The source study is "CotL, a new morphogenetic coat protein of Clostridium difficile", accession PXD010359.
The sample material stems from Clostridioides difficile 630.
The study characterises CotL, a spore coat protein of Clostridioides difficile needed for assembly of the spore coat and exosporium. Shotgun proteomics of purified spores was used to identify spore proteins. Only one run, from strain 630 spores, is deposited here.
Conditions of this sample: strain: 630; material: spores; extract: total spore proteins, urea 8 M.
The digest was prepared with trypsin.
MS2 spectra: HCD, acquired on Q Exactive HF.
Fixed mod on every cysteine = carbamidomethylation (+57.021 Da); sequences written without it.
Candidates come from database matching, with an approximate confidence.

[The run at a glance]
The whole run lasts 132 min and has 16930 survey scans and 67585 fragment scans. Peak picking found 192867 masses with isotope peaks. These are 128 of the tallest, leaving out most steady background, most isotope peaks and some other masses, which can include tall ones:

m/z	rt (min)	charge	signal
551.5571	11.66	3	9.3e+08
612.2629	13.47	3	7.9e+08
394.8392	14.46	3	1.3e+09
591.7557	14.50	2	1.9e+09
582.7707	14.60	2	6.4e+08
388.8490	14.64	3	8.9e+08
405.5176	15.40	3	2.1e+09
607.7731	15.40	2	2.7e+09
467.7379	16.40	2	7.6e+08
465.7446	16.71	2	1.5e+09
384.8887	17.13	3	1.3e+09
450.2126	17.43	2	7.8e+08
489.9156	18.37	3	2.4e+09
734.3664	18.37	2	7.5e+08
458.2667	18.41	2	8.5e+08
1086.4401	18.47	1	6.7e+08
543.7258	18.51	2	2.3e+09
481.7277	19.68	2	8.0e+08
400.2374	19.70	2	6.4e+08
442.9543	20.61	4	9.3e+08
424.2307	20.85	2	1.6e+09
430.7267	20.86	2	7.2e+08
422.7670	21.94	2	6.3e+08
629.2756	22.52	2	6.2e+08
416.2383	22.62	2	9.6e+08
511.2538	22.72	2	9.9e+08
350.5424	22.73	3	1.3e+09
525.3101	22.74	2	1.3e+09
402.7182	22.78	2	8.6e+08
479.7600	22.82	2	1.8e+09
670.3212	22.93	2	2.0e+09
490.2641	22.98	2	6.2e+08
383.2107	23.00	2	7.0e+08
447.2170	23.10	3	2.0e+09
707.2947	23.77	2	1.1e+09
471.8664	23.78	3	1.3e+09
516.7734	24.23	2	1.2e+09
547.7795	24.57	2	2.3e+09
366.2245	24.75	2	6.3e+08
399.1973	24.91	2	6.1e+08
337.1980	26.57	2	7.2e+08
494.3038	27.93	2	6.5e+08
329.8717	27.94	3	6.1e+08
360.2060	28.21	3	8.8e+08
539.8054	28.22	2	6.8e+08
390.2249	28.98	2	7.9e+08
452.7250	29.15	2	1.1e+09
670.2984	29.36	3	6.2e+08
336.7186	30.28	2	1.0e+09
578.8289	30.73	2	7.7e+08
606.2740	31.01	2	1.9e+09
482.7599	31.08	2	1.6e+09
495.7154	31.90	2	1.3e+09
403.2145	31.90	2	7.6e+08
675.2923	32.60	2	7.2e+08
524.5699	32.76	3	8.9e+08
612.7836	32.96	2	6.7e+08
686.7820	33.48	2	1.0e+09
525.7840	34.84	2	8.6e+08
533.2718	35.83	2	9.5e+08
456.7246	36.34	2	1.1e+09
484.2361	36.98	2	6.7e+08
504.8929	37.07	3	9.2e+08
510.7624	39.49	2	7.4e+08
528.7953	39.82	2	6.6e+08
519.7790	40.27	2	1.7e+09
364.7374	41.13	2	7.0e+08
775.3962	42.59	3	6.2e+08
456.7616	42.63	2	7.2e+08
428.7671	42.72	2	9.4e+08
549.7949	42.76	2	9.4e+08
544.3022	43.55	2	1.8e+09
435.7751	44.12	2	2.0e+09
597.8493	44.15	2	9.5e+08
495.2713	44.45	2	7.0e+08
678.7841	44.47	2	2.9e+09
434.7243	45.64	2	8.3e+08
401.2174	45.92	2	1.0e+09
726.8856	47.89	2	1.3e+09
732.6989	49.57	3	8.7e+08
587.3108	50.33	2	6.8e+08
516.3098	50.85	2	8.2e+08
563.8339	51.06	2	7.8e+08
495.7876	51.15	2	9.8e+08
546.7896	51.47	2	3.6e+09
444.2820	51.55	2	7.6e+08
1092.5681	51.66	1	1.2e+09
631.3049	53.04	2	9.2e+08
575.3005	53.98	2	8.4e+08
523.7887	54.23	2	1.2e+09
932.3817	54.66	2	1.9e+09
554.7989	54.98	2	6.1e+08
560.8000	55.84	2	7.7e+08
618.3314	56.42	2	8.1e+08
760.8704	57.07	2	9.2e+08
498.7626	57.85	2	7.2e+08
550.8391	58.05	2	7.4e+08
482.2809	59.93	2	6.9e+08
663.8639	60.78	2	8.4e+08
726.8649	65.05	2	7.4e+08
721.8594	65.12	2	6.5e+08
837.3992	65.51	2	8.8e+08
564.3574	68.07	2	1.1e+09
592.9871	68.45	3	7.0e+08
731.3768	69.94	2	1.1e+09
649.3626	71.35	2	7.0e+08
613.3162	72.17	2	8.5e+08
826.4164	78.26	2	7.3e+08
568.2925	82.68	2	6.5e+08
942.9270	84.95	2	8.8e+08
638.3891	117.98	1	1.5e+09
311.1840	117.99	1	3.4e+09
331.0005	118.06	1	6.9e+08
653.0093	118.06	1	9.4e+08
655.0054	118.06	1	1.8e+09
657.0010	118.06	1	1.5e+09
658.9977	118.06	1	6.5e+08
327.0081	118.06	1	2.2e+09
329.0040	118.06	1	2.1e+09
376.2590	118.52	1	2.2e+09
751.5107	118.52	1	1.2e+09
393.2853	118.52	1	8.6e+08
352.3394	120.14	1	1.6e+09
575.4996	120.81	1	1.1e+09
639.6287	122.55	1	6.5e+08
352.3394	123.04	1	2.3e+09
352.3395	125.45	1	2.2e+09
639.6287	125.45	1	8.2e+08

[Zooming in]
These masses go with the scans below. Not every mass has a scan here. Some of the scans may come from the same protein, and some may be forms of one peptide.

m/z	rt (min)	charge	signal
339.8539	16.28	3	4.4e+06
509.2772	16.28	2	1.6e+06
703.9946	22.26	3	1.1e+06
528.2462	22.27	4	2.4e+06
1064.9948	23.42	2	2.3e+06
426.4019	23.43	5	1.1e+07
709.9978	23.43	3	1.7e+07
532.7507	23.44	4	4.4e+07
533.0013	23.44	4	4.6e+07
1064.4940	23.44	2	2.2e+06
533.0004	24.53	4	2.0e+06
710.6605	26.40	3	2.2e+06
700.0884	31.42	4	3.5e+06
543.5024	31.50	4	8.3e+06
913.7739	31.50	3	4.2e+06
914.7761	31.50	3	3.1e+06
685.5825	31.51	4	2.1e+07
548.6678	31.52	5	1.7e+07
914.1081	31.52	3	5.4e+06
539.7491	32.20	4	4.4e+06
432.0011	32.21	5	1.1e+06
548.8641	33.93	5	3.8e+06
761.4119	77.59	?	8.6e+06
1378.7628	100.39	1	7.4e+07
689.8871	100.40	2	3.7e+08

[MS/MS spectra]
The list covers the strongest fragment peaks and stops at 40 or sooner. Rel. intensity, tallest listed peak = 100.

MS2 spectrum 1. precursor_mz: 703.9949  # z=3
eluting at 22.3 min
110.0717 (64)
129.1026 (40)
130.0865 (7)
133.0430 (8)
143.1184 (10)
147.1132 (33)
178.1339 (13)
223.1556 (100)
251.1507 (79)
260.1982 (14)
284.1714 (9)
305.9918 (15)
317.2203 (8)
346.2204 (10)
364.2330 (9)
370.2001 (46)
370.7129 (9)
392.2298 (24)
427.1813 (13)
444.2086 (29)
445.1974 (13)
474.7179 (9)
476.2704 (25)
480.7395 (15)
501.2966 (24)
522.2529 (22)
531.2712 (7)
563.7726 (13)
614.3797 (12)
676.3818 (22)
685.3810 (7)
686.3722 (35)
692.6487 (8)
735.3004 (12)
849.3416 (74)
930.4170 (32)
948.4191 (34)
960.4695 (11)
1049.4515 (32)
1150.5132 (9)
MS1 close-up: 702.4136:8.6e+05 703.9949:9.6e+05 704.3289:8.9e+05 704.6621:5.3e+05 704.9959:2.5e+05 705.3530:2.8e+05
Candidates, best first:
  HIHLICGETTVND[Dehydrated]GHCHK (strong, 85%)
Source protein: YmaF family (BN1095_1300077, A0A031WGR9)
Labelled peaks:
mz,ion
110.07,imm(H)
129.10,y1-H2O
130.09,y1-NH3
133.04,imm(C(cam))
147.11,y1
223.16,a2
251.15,b2
284.17,y2
364.23,internal IHL
370.20,b3-H2O
427.18,y3-NH3
444.21,y3
474.72,y8 2+
480.74,b8 2+
501.30,b4
522.25,b9-H2O 2+
531.27,b9 2+
614.38,b5
735.30,y6
849.34,y7
930.42,y16 2+
948.42,y8
960.47,b8
1049.45,y9
1150.51,y10

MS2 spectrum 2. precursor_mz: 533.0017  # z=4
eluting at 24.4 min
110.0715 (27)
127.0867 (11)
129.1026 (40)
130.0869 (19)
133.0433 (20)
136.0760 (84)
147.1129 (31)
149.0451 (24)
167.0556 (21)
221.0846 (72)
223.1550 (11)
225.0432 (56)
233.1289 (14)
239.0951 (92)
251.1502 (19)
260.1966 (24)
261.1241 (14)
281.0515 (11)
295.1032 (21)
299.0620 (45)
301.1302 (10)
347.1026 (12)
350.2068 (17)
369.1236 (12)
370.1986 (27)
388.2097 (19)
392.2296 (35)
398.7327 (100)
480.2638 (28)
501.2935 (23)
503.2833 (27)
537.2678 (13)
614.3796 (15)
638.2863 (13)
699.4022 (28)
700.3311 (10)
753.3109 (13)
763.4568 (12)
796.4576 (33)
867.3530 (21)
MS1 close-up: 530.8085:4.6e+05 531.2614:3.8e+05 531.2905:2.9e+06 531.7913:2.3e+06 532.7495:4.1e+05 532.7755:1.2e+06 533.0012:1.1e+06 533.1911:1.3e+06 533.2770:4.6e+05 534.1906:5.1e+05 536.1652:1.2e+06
Candidates, best first:
  HIHLICGETTVNDGHCHK at M+1 (strong, 90%)
Source protein: YmaF family (BN1095_1300077, A0A031WGR9)
Labelled peaks:
mz,ion
110.07,imm(H)
129.10,y1-H2O
130.09,y1-NH3
133.04,imm(C(cam))
147.11,y1
223.16,a2
251.15,b2
347.10,internal CGE
370.20,b3-H2O
388.21,b3
501.29,b4
614.38,b5
638.29,y5
753.31,y6
867.35,y7

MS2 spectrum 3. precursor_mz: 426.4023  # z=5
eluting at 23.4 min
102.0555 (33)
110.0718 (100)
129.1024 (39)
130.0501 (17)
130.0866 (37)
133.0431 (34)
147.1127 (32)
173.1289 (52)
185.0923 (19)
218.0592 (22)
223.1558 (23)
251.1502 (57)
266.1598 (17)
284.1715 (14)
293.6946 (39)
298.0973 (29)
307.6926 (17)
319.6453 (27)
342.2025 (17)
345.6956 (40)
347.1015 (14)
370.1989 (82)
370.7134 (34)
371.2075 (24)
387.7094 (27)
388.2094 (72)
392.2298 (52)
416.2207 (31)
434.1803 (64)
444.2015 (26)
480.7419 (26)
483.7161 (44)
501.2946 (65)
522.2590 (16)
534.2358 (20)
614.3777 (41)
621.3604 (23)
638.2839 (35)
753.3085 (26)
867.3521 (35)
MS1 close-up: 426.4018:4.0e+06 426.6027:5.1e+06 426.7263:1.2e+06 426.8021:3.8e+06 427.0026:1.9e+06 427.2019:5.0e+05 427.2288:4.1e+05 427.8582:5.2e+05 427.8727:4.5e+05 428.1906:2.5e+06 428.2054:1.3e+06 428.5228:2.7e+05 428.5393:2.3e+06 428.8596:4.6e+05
Relative to scan 1, this peptide measures about 18.01 Da heavier. Recurring here: that scan's b2, b4, b5, b8 2+, y1, y2 and y3. Moved by the same mass, divided by the ion's charge: scan 1's y6 to 753.31, y7 to 867.35, y8 2+ to 483.72.
Candidates, best first:
  HIHLICGETTVNDGHCHK (very strong, 99%)
Source protein: YmaF family (BN1095_1300077, A0A031WGR9)
Labelled peaks:
mz,ion
102.06,imm(E)
110.07,imm(H)
129.10,y1-H2O
130.09,y1-NH3
133.04,imm(C(cam))
147.11,y1
218.06,internal CG
223.16,a2
251.15,b2
266.16,y2-H2O
284.17,y2
298.10,internal HC
307.69,b5 2+
319.65,y5 2+
347.10,internal CGE
370.20,b3-H2O
387.71,b6 2+
388.21,b3
416.22,b7 2+
434.18,y7 2+
444.20,y3
480.74,b8 2+
483.72,y8 2+
501.29,b4
522.26,b9-H2O 2+
534.24,y9 2+
614.38,b5
638.28,y5
753.31,y6
867.35,y7

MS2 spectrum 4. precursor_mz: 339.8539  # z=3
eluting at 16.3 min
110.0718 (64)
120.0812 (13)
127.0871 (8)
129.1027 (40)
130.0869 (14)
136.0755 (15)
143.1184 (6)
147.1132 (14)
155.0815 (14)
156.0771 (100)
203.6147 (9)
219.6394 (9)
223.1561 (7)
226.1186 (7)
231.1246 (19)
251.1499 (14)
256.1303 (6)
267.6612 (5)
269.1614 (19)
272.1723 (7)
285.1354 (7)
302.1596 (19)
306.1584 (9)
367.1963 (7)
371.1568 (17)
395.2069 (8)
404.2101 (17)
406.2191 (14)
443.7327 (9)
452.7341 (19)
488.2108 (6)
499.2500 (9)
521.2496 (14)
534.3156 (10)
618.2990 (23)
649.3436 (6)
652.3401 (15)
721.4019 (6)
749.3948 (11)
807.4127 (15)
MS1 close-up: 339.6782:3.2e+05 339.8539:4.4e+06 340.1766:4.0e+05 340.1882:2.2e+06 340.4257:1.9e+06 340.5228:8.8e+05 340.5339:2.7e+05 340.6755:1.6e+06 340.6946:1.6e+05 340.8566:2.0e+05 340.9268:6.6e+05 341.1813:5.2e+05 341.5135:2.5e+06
Candidates, best first:
  IPGTDKHIH (very strong, 99%)
Source protein: YmaF family (BN1095_1300077, A0A031WGR9)
Labelled peaks:
mz,ion
110.07,imm(H)
127.09,internal PG-CO
155.08,internal PG
156.08,y1
203.61,y3 2+
251.15,y2-H2O
256.13,internal PGT
267.66,y4 2+
269.16,y2
302.16,y8 3+
371.16,internal PGTD
395.21,y7-H2O 2+
404.21,y7 2+
406.22,y3
443.73,y8-H2O 2+
452.73,y8 2+
499.25,internal PGTDK
534.32,y4
649.34,y5
721.40,a7
749.39,b7
807.41,y7

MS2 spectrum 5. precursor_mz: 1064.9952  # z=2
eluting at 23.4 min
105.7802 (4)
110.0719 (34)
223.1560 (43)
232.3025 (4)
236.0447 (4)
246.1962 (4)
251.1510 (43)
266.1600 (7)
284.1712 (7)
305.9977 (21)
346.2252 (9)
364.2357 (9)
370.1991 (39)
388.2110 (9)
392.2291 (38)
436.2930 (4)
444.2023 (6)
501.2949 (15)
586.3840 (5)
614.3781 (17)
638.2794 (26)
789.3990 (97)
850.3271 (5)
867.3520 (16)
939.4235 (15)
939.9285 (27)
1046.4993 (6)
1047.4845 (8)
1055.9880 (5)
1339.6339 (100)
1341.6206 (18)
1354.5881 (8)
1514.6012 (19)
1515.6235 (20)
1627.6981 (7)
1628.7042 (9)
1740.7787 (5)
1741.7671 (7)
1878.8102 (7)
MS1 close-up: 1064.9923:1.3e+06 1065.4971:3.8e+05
Candidates, best first:
  HIHLICGETTVNDGHCHK at M+1 (very strong, 99%)
Source protein: YmaF family (BN1095_1300077, A0A031WGR9)
Labelled peaks:
mz,ion
110.07,imm(H)
223.16,a2
251.15,b2
266.16,y2-H2O
284.17,y2
364.24,internal IHL
370.20,b3-H2O
388.21,b3
444.20,y3
501.29,b4
586.38,a5
614.38,b5
638.28,y5
850.33,y7-NH3
867.35,y7
939.42,y16 2+
939.93,y16 2+ isotope
1055.99,precursor-NH3 2+
1354.59,y12
1514.60,y13
1627.70,y14
1628.70,y14 isotope
1740.78,y15

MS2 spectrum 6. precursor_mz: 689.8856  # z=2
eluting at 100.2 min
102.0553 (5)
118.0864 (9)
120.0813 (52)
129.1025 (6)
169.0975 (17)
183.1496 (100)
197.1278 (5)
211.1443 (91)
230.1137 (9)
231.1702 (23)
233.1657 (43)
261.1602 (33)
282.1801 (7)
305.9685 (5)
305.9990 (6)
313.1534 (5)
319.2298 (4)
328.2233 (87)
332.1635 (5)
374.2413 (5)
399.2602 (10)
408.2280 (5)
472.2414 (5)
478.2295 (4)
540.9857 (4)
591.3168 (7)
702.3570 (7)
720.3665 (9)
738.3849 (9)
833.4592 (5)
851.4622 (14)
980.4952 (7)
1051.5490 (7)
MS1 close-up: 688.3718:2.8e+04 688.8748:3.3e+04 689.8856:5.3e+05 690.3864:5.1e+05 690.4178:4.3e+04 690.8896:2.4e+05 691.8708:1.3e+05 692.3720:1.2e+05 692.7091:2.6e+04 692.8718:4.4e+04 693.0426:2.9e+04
Candidates, best first:
  FLFTTQIEAPLV (very strong, 99%)
Source protein: YmaF family (BN1095_1300077, A0A031WGR9)
Labelled peaks:
mz,ion
102.06,imm(E)
118.09,y1
120.08,imm(F)
169.10,internal AP
183.15,internal PL-CO
211.14,internal PL
230.11,internal TQ
231.17,y2
233.17,a2
261.16,b2
282.18,internal APL
328.22,y3
399.26,y4
408.23,b3
472.24,internal TQIE
478.23,internal FTTQ
720.37,b6-H2O
738.38,b6
833.46,b7-H2O
851.46,b7
1051.55,b9

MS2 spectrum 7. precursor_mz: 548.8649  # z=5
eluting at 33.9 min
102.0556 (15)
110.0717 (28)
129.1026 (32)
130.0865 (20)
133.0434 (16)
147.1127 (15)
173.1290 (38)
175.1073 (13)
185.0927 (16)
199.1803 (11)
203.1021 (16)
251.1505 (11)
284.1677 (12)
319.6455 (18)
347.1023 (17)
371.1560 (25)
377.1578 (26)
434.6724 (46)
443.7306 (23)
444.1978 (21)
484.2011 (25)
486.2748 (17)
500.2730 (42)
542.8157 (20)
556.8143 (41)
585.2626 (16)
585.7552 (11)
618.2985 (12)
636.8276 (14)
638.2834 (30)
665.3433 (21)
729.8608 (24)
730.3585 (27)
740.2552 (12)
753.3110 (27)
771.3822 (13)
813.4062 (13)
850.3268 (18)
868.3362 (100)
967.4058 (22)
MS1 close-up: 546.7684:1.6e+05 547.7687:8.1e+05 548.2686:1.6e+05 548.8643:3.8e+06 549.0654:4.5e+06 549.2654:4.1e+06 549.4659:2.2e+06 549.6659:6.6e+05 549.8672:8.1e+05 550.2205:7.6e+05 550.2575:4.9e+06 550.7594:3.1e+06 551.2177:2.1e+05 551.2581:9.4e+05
Compared with scan 3, this peptide measures about 612.31 Da heavier. Recurring here: scan 3's y1, y3, y5, y5 2+ and y6.
Candidates, best first:
  IPGTDKHIHLICGETTVN[Deamidated]DGHCHK (strong, 90%)
Source protein: YmaF family (BN1095_1300077, A0A031WGR9)
Labelled peaks:
mz,ion
102.06,imm(E)
110.07,imm(H)
129.10,y1-H2O
130.09,y1-NH3
133.04,imm(C(cam))
147.11,y1
175.11,internal TT-CO
185.09,internal TT-H2O
203.10,internal TT
251.15,internal HI
319.65,y5 2+
347.10,internal CGE
371.16,internal PGTD
377.16,y6 2+
434.67,y7 2+
444.20,y3
484.20,y8 2+
500.27,b9 2+
556.81,b10 2+
638.28,y5
753.31,y6
850.33,y7-H2O
868.34,y7
967.41,y8

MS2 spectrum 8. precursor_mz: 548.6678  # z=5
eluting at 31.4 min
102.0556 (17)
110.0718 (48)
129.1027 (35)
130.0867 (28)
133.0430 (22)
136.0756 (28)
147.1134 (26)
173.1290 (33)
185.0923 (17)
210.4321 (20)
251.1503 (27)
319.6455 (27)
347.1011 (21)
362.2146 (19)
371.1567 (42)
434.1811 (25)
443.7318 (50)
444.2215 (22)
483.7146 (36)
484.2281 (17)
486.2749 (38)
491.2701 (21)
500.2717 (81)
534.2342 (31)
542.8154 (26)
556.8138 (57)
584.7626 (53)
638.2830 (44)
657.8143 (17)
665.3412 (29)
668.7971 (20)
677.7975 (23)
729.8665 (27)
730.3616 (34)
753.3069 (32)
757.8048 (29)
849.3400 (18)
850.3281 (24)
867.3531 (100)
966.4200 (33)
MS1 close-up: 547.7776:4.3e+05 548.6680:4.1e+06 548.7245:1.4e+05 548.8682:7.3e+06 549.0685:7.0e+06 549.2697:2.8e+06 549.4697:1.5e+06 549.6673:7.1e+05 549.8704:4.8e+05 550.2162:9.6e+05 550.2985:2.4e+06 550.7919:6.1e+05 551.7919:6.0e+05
Against scan 7, the neutral mass is about 0.99 Da lighter. Recurring here: that scan's b9 2+, b10 2+, y1, y5, y5 2+ and y6. Moved by the same mass, divided by the ion's charge: that scan's y7 to 867.35, y7 2+ to 434.18, y8 to 966.42, y8 2+ to 483.71.
Candidates, best first:
  IPGTDKHIHLICGETTVNDGHCHK (strong, 90%)
Source protein: YmaF family (BN1095_1300077, A0A031WGR9)
Labelled peaks:
mz,ion
102.06,imm(E)
110.07,imm(H)
129.10,y1-H2O
130.09,y1-NH3
133.04,imm(C(cam))
147.11,y1
251.15,internal HI
319.65,y5 2+
347.10,internal CGE
371.16,internal PGTD
434.18,y7 2+
483.71,y8 2+
491.27,b9-H2O 2+
500.27,b9 2+
534.23,y9 2+
556.81,b10 2+
584.76,y10 2+
638.28,y5
677.80,y12 2+
753.31,y6
757.80,y13 2+
849.34,y7-H2O
850.33,y7-NH3
867.35,y7
966.42,y8

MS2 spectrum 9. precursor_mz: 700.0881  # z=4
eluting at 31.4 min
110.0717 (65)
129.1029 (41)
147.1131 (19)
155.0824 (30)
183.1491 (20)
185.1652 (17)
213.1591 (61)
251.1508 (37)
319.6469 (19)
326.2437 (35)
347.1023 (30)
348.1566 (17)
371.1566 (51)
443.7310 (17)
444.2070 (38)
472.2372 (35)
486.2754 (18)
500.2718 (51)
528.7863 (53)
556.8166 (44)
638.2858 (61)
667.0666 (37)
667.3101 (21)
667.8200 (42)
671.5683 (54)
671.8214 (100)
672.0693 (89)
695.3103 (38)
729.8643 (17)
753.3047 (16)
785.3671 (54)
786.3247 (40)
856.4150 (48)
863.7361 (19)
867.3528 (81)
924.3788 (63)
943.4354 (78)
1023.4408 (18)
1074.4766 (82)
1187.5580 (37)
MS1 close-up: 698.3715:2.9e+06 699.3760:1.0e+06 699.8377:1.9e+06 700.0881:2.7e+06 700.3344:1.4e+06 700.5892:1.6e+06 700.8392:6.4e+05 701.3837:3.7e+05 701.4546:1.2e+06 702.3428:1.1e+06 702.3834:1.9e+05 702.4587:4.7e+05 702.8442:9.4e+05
Candidates, best first: none found

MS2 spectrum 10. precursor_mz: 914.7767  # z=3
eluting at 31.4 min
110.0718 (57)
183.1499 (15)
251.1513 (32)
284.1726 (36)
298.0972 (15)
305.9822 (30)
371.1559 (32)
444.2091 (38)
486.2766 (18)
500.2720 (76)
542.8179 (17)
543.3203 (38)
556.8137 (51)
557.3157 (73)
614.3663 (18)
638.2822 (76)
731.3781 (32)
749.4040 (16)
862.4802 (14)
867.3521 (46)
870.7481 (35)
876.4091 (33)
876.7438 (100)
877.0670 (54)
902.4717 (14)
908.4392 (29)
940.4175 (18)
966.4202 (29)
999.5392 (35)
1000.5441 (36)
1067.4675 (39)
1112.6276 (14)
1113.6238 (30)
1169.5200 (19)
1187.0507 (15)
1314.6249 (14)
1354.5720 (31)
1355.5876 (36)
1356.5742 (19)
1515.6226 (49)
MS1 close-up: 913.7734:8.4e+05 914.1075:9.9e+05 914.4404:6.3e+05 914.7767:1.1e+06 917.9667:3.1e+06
Candidates, best first:
  IPGTDKHIHLICGETTVNDGHCHK at M+3 (strong, 90%)
Source protein: YmaF family (BN1095_1300077, A0A031WGR9)
Labelled peaks:
mz,ion
110.07,imm(H)
183.15,a2
251.15,internal HI
284.17,y2
298.10,internal HC
371.16,internal PGTD
444.21,y3
500.27,b9 2+
556.81,b10 2+
557.32,b10 2+ isotope
638.28,y5
731.38,b7-H2O
749.40,b7
862.48,b8
867.35,y7
966.42,y8
999.54,b9
1000.54,b9 isotope
1067.47,y9
1112.63,b10
1113.62,b10 isotope
1354.57,y12

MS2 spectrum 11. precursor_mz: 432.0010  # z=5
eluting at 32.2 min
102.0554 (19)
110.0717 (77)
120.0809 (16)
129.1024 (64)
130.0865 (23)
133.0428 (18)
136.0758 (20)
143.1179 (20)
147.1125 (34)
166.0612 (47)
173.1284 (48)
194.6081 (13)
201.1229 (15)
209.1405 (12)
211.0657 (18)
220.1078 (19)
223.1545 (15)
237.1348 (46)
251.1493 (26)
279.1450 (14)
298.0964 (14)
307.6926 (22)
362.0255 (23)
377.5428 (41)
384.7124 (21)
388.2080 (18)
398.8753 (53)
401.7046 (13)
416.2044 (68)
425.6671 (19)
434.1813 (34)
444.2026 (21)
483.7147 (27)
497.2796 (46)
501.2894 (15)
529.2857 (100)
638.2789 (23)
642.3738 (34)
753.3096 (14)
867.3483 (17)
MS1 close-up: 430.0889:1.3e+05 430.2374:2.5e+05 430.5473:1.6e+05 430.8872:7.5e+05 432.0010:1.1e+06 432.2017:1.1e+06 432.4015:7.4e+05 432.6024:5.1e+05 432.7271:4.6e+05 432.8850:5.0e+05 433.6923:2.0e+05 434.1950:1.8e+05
Relative to scan 3, the neutral mass is about 27.99 Da heavier. Recurring here: that scan's y1, y3, y5, y6, y7, y7 2+ and y8 2+. Moved by the same mass, divided by the ion's charge: that scan's b2 to 279.15, b3 to 416.20, b4 to 529.29, b5 to 642.37, b6 2+ to 401.70.
Candidates, best first:
  [Formyl]-HIHLICGETTVNDGHCHK (strong, 90%)
Source protein: YmaF family (BN1095_1300077, A0A031WGR9)
Labelled peaks:
mz,ion
102.06,imm(E)
110.07,imm(H)
129.10,y1-H2O
130.09,y1-NH3
133.04,imm(C(cam))
147.11,y1
166.06,b1
173.13,internal TV-CO
201.12,internal TV
251.15,a2
279.15,b2
298.10,internal HC
388.21,a3
401.70,b6 2+
416.20,b3
425.67,y7-NH3 2+
434.18,y7 2+
444.20,y3
483.71,y8 2+
501.29,a4
529.29,b4
638.28,y5
642.37,b5
753.31,y6
867.35,y7

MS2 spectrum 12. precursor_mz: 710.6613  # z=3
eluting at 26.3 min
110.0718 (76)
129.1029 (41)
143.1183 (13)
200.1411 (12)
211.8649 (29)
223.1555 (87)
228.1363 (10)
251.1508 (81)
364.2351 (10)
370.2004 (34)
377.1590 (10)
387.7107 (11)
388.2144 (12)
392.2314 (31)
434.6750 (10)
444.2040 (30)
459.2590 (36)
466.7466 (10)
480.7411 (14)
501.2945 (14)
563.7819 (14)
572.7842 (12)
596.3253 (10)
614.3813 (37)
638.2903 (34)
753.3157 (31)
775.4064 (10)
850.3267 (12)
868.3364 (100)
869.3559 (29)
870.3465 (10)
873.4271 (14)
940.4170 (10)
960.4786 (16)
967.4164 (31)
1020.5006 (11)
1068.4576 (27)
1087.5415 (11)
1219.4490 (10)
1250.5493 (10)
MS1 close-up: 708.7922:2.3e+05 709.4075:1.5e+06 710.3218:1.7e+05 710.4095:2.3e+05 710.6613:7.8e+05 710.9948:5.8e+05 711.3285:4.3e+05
Candidates, best first:
  HIHLICGETTVN[Deamidated]DGHCHK at M+1 (strong, 90%)
Source protein: YmaF family (BN1095_1300077, A0A031WGR9)
Labelled peaks:
mz,ion
110.07,imm(H)
129.10,y1-H2O
223.16,a2
251.15,b2
364.24,internal IHL
370.20,b3-H2O
377.16,y6 2+
387.71,b6 2+
388.21,b3
434.68,y7 2+
444.20,y3
480.74,b8 2+
501.29,b4
572.78,b10-H2O 2+
614.38,b5
638.29,y5
753.32,y6
850.33,y7-H2O
868.34,y7
960.48,b8
967.42,y8
1068.46,y9

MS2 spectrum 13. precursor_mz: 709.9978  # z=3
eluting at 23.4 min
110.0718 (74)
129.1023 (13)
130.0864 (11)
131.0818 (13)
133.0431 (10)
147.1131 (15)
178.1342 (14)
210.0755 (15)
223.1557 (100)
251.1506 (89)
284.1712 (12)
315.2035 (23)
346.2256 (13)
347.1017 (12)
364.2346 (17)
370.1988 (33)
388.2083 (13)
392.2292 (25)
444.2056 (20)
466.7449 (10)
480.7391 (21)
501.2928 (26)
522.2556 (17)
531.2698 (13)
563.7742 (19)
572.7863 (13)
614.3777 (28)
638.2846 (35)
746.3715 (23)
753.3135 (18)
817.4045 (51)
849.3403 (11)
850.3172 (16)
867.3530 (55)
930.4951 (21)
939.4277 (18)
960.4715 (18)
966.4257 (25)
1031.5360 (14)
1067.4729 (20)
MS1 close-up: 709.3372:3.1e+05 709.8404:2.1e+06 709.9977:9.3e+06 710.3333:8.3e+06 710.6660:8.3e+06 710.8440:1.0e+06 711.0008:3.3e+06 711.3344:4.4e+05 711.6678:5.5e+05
Same neutral mass as scan 3, in a different charge state and at about the same time. Recurring here: that scan's b5, b8 2+, y1, y2, y3, y5, y6 and y7.
Candidates, best first:
  HIHLICGETTVNDGHCHK (very strong, 99%)
Source protein: YmaF family (BN1095_1300077, A0A031WGR9)
Labelled peaks:
mz,ion
110.07,imm(H)
129.10,y1-H2O
130.09,y1-NH3
133.04,imm(C(cam))
147.11,y1
223.16,a2
251.15,b2
284.17,y2
347.10,internal CGE
364.23,internal IHL
370.20,b3-H2O
388.21,b3
444.21,y3
480.74,b8 2+
501.29,b4
522.26,b9-H2O 2+
531.27,b9 2+
572.79,b10-H2O 2+
614.38,b5
638.28,y5
753.31,y6
849.34,y7-H2O
850.32,y7-NH3
867.35,y7
939.43,y16 2+
960.47,b8
966.43,y8
1067.47,y9

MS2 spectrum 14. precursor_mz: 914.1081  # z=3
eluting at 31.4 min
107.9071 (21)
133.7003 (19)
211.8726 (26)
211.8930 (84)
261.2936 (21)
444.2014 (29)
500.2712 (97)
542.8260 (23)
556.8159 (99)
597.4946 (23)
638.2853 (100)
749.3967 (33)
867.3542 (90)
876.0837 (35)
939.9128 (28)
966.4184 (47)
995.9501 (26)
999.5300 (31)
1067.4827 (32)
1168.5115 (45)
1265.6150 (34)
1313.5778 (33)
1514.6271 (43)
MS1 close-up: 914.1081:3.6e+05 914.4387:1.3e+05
Candidates, best first:
  IPGTDKHIHLICGETTVNDGHCHK at M+1 (strong, 90%)
Source protein: YmaF family (BN1095_1300077, A0A031WGR9)
Labelled peaks:
mz,ion
444.20,y3
500.27,b9 2+
556.82,b10 2+
638.29,y5
749.40,b7
867.35,y7
876.08,y23 3+
966.42,y8
995.95,y17 2+
999.53,b9
1067.48,y9
1168.51,y10
1514.63,y13

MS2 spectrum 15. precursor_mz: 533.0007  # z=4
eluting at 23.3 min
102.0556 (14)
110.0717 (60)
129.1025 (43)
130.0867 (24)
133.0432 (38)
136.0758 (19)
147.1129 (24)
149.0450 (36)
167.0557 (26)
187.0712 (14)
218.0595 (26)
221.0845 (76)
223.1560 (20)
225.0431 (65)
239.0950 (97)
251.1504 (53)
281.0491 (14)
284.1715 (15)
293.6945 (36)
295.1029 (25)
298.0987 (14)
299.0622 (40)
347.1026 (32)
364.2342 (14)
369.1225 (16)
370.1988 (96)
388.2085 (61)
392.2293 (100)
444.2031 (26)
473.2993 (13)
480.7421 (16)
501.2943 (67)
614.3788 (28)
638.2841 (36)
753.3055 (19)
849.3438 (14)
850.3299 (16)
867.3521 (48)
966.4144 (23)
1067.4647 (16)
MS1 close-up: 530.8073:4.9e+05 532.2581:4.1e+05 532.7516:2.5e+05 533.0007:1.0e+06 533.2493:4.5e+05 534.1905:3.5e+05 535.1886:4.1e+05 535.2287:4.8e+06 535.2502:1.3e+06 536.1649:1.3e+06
Candidates, best first:
  HIHLICGETTVNDGHCHK at M+1 (very strong, 99%)
Source protein: YmaF family (BN1095_1300077, A0A031WGR9)
Labelled peaks:
mz,ion
102.06,imm(E)
110.07,imm(H)
129.10,y1-H2O
130.09,y1-NH3
133.04,imm(C(cam))
147.11,y1
187.07,internal GE
218.06,internal CG
223.16,a2
251.15,b2
284.17,y2
298.10,internal HC
347.10,internal CGE
364.23,internal IHL
370.20,b3-H2O
388.21,b3
444.20,y3
473.30,a4
480.74,b8 2+
501.29,b4
614.38,b5
638.28,y5
753.31,y6
849.34,y7-H2O
850.33,y7-NH3
867.35,y7
966.41,y8
1067.46,y9

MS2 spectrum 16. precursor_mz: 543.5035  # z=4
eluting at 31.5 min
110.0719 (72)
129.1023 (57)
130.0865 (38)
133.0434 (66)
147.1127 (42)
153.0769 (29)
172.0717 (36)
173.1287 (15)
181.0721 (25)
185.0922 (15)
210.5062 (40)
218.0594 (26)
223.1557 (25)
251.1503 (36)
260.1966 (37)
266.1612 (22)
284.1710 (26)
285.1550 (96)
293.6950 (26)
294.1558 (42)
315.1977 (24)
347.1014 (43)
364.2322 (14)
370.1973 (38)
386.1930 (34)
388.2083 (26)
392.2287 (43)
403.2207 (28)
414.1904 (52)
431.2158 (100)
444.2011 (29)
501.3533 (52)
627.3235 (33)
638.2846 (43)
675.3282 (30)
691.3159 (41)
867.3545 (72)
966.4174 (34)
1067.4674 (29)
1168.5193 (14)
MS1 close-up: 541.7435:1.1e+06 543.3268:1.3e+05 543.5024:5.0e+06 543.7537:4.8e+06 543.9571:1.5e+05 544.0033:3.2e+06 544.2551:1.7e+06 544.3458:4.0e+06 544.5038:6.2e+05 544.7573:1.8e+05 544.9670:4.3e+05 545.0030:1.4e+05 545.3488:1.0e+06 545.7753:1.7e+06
Compared with scan 3, the neutral mass is about 43.01 Da heavier. The peaks in common include scan 3's y1, y2, y3, y5 and y7. Moved by the same mass: that scan's b2 to 294.16, b3 to 431.22.
Candidates, best first:
  [Carbamyl]-HIHLICGETTVNDGHCHK (moderate, 65%)
Source protein: YmaF family (BN1095_1300077, A0A031WGR9), if the peptide is right
Labelled peaks:
mz,ion
110.07,imm(H)
129.10,y1-H2O
130.09,y1-NH3
133.04,imm(C(cam))
147.11,y1
153.08,a1
181.07,b1
218.06,internal CG
223.16,internal IH-CO
251.15,internal IH
266.16,a2
284.17,y2
294.16,b2
347.10,internal CGE
364.23,internal IHL
403.22,a3
431.22,b3
444.20,y3
638.28,y5
867.35,y7
966.42,y8
1067.47,y9
1168.52,y10

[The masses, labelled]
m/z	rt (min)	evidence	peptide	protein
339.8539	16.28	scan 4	IPGTDKHIH	YmaF family (A0A031WGR9)
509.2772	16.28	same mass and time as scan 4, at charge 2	IPGTDKHIH	YmaF family (A0A031WGR9)
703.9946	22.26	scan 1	HIHLICGETTVND[Dehydrated]GHCHK	YmaF family (A0A031WGR9)
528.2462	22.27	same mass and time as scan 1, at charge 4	HIHLICGETTVND[Dehydrated]GHCHK	YmaF family (A0A031WGR9)
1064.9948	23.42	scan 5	HIHLICGETTVNDGHCHK at M+1	YmaF family (A0A031WGR9)
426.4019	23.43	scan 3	HIHLICGETTVNDGHCHK	YmaF family (A0A031WGR9)
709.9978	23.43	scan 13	HIHLICGETTVNDGHCHK	YmaF family (A0A031WGR9)
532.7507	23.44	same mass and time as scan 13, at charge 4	HIHLICGETTVNDGHCHK	YmaF family (A0A031WGR9)
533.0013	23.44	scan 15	HIHLICGETTVNDGHCHK at M+1	YmaF family (A0A031WGR9)
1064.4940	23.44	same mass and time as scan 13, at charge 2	HIHLICGETTVNDGHCHK	YmaF family (A0A031WGR9)
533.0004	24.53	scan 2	HIHLICGETTVNDGHCHK at M+1	YmaF family (A0A031WGR9)
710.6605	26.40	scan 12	HIHLICGETTVN[Deamidated]DGHCHK at M+1	YmaF family (A0A031WGR9)
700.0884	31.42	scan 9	not assigned	-
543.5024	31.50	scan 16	[Carbamyl]-HIHLICGETTVNDGHCHK (uncertain)	YmaF family (A0A031WGR9), if the peptide is right
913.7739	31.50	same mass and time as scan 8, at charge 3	IPGTDKHIHLICGETTVNDGHCHK	YmaF family (A0A031WGR9)
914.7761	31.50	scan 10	IPGTDKHIHLICGETTVNDGHCHK at M+3	YmaF family (A0A031WGR9)
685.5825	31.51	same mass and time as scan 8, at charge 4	IPGTDKHIHLICGETTVNDGHCHK	YmaF family (A0A031WGR9)
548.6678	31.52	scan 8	IPGTDKHIHLICGETTVNDGHCHK	YmaF family (A0A031WGR9)
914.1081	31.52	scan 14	IPGTDKHIHLICGETTVNDGHCHK at M+1	YmaF family (A0A031WGR9)
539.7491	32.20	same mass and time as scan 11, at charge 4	[Formyl]-HIHLICGETTVNDGHCHK	YmaF family (A0A031WGR9)
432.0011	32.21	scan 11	[Formyl]-HIHLICGETTVNDGHCHK	YmaF family (A0A031WGR9)
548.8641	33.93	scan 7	IPGTDKHIHLICGETTVN[Deamidated]DGHCHK	YmaF family (A0A031WGR9)
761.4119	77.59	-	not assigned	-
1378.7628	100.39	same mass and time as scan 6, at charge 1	FLFTTQIEAPLV	YmaF family (A0A031WGR9)
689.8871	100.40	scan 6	FLFTTQIEAPLV	YmaF family (A0A031WGR9)

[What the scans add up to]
- Scans 1, 2, 3, 4, 5, 6, 7, 8, 10, 11, 12, 13, 14 and 15: 4 peptides of YmaF family (BN1095_1300077, A0A031WGR9). These scans cover residues 99-134 of its 134 residues. Scan 16 may belong here too.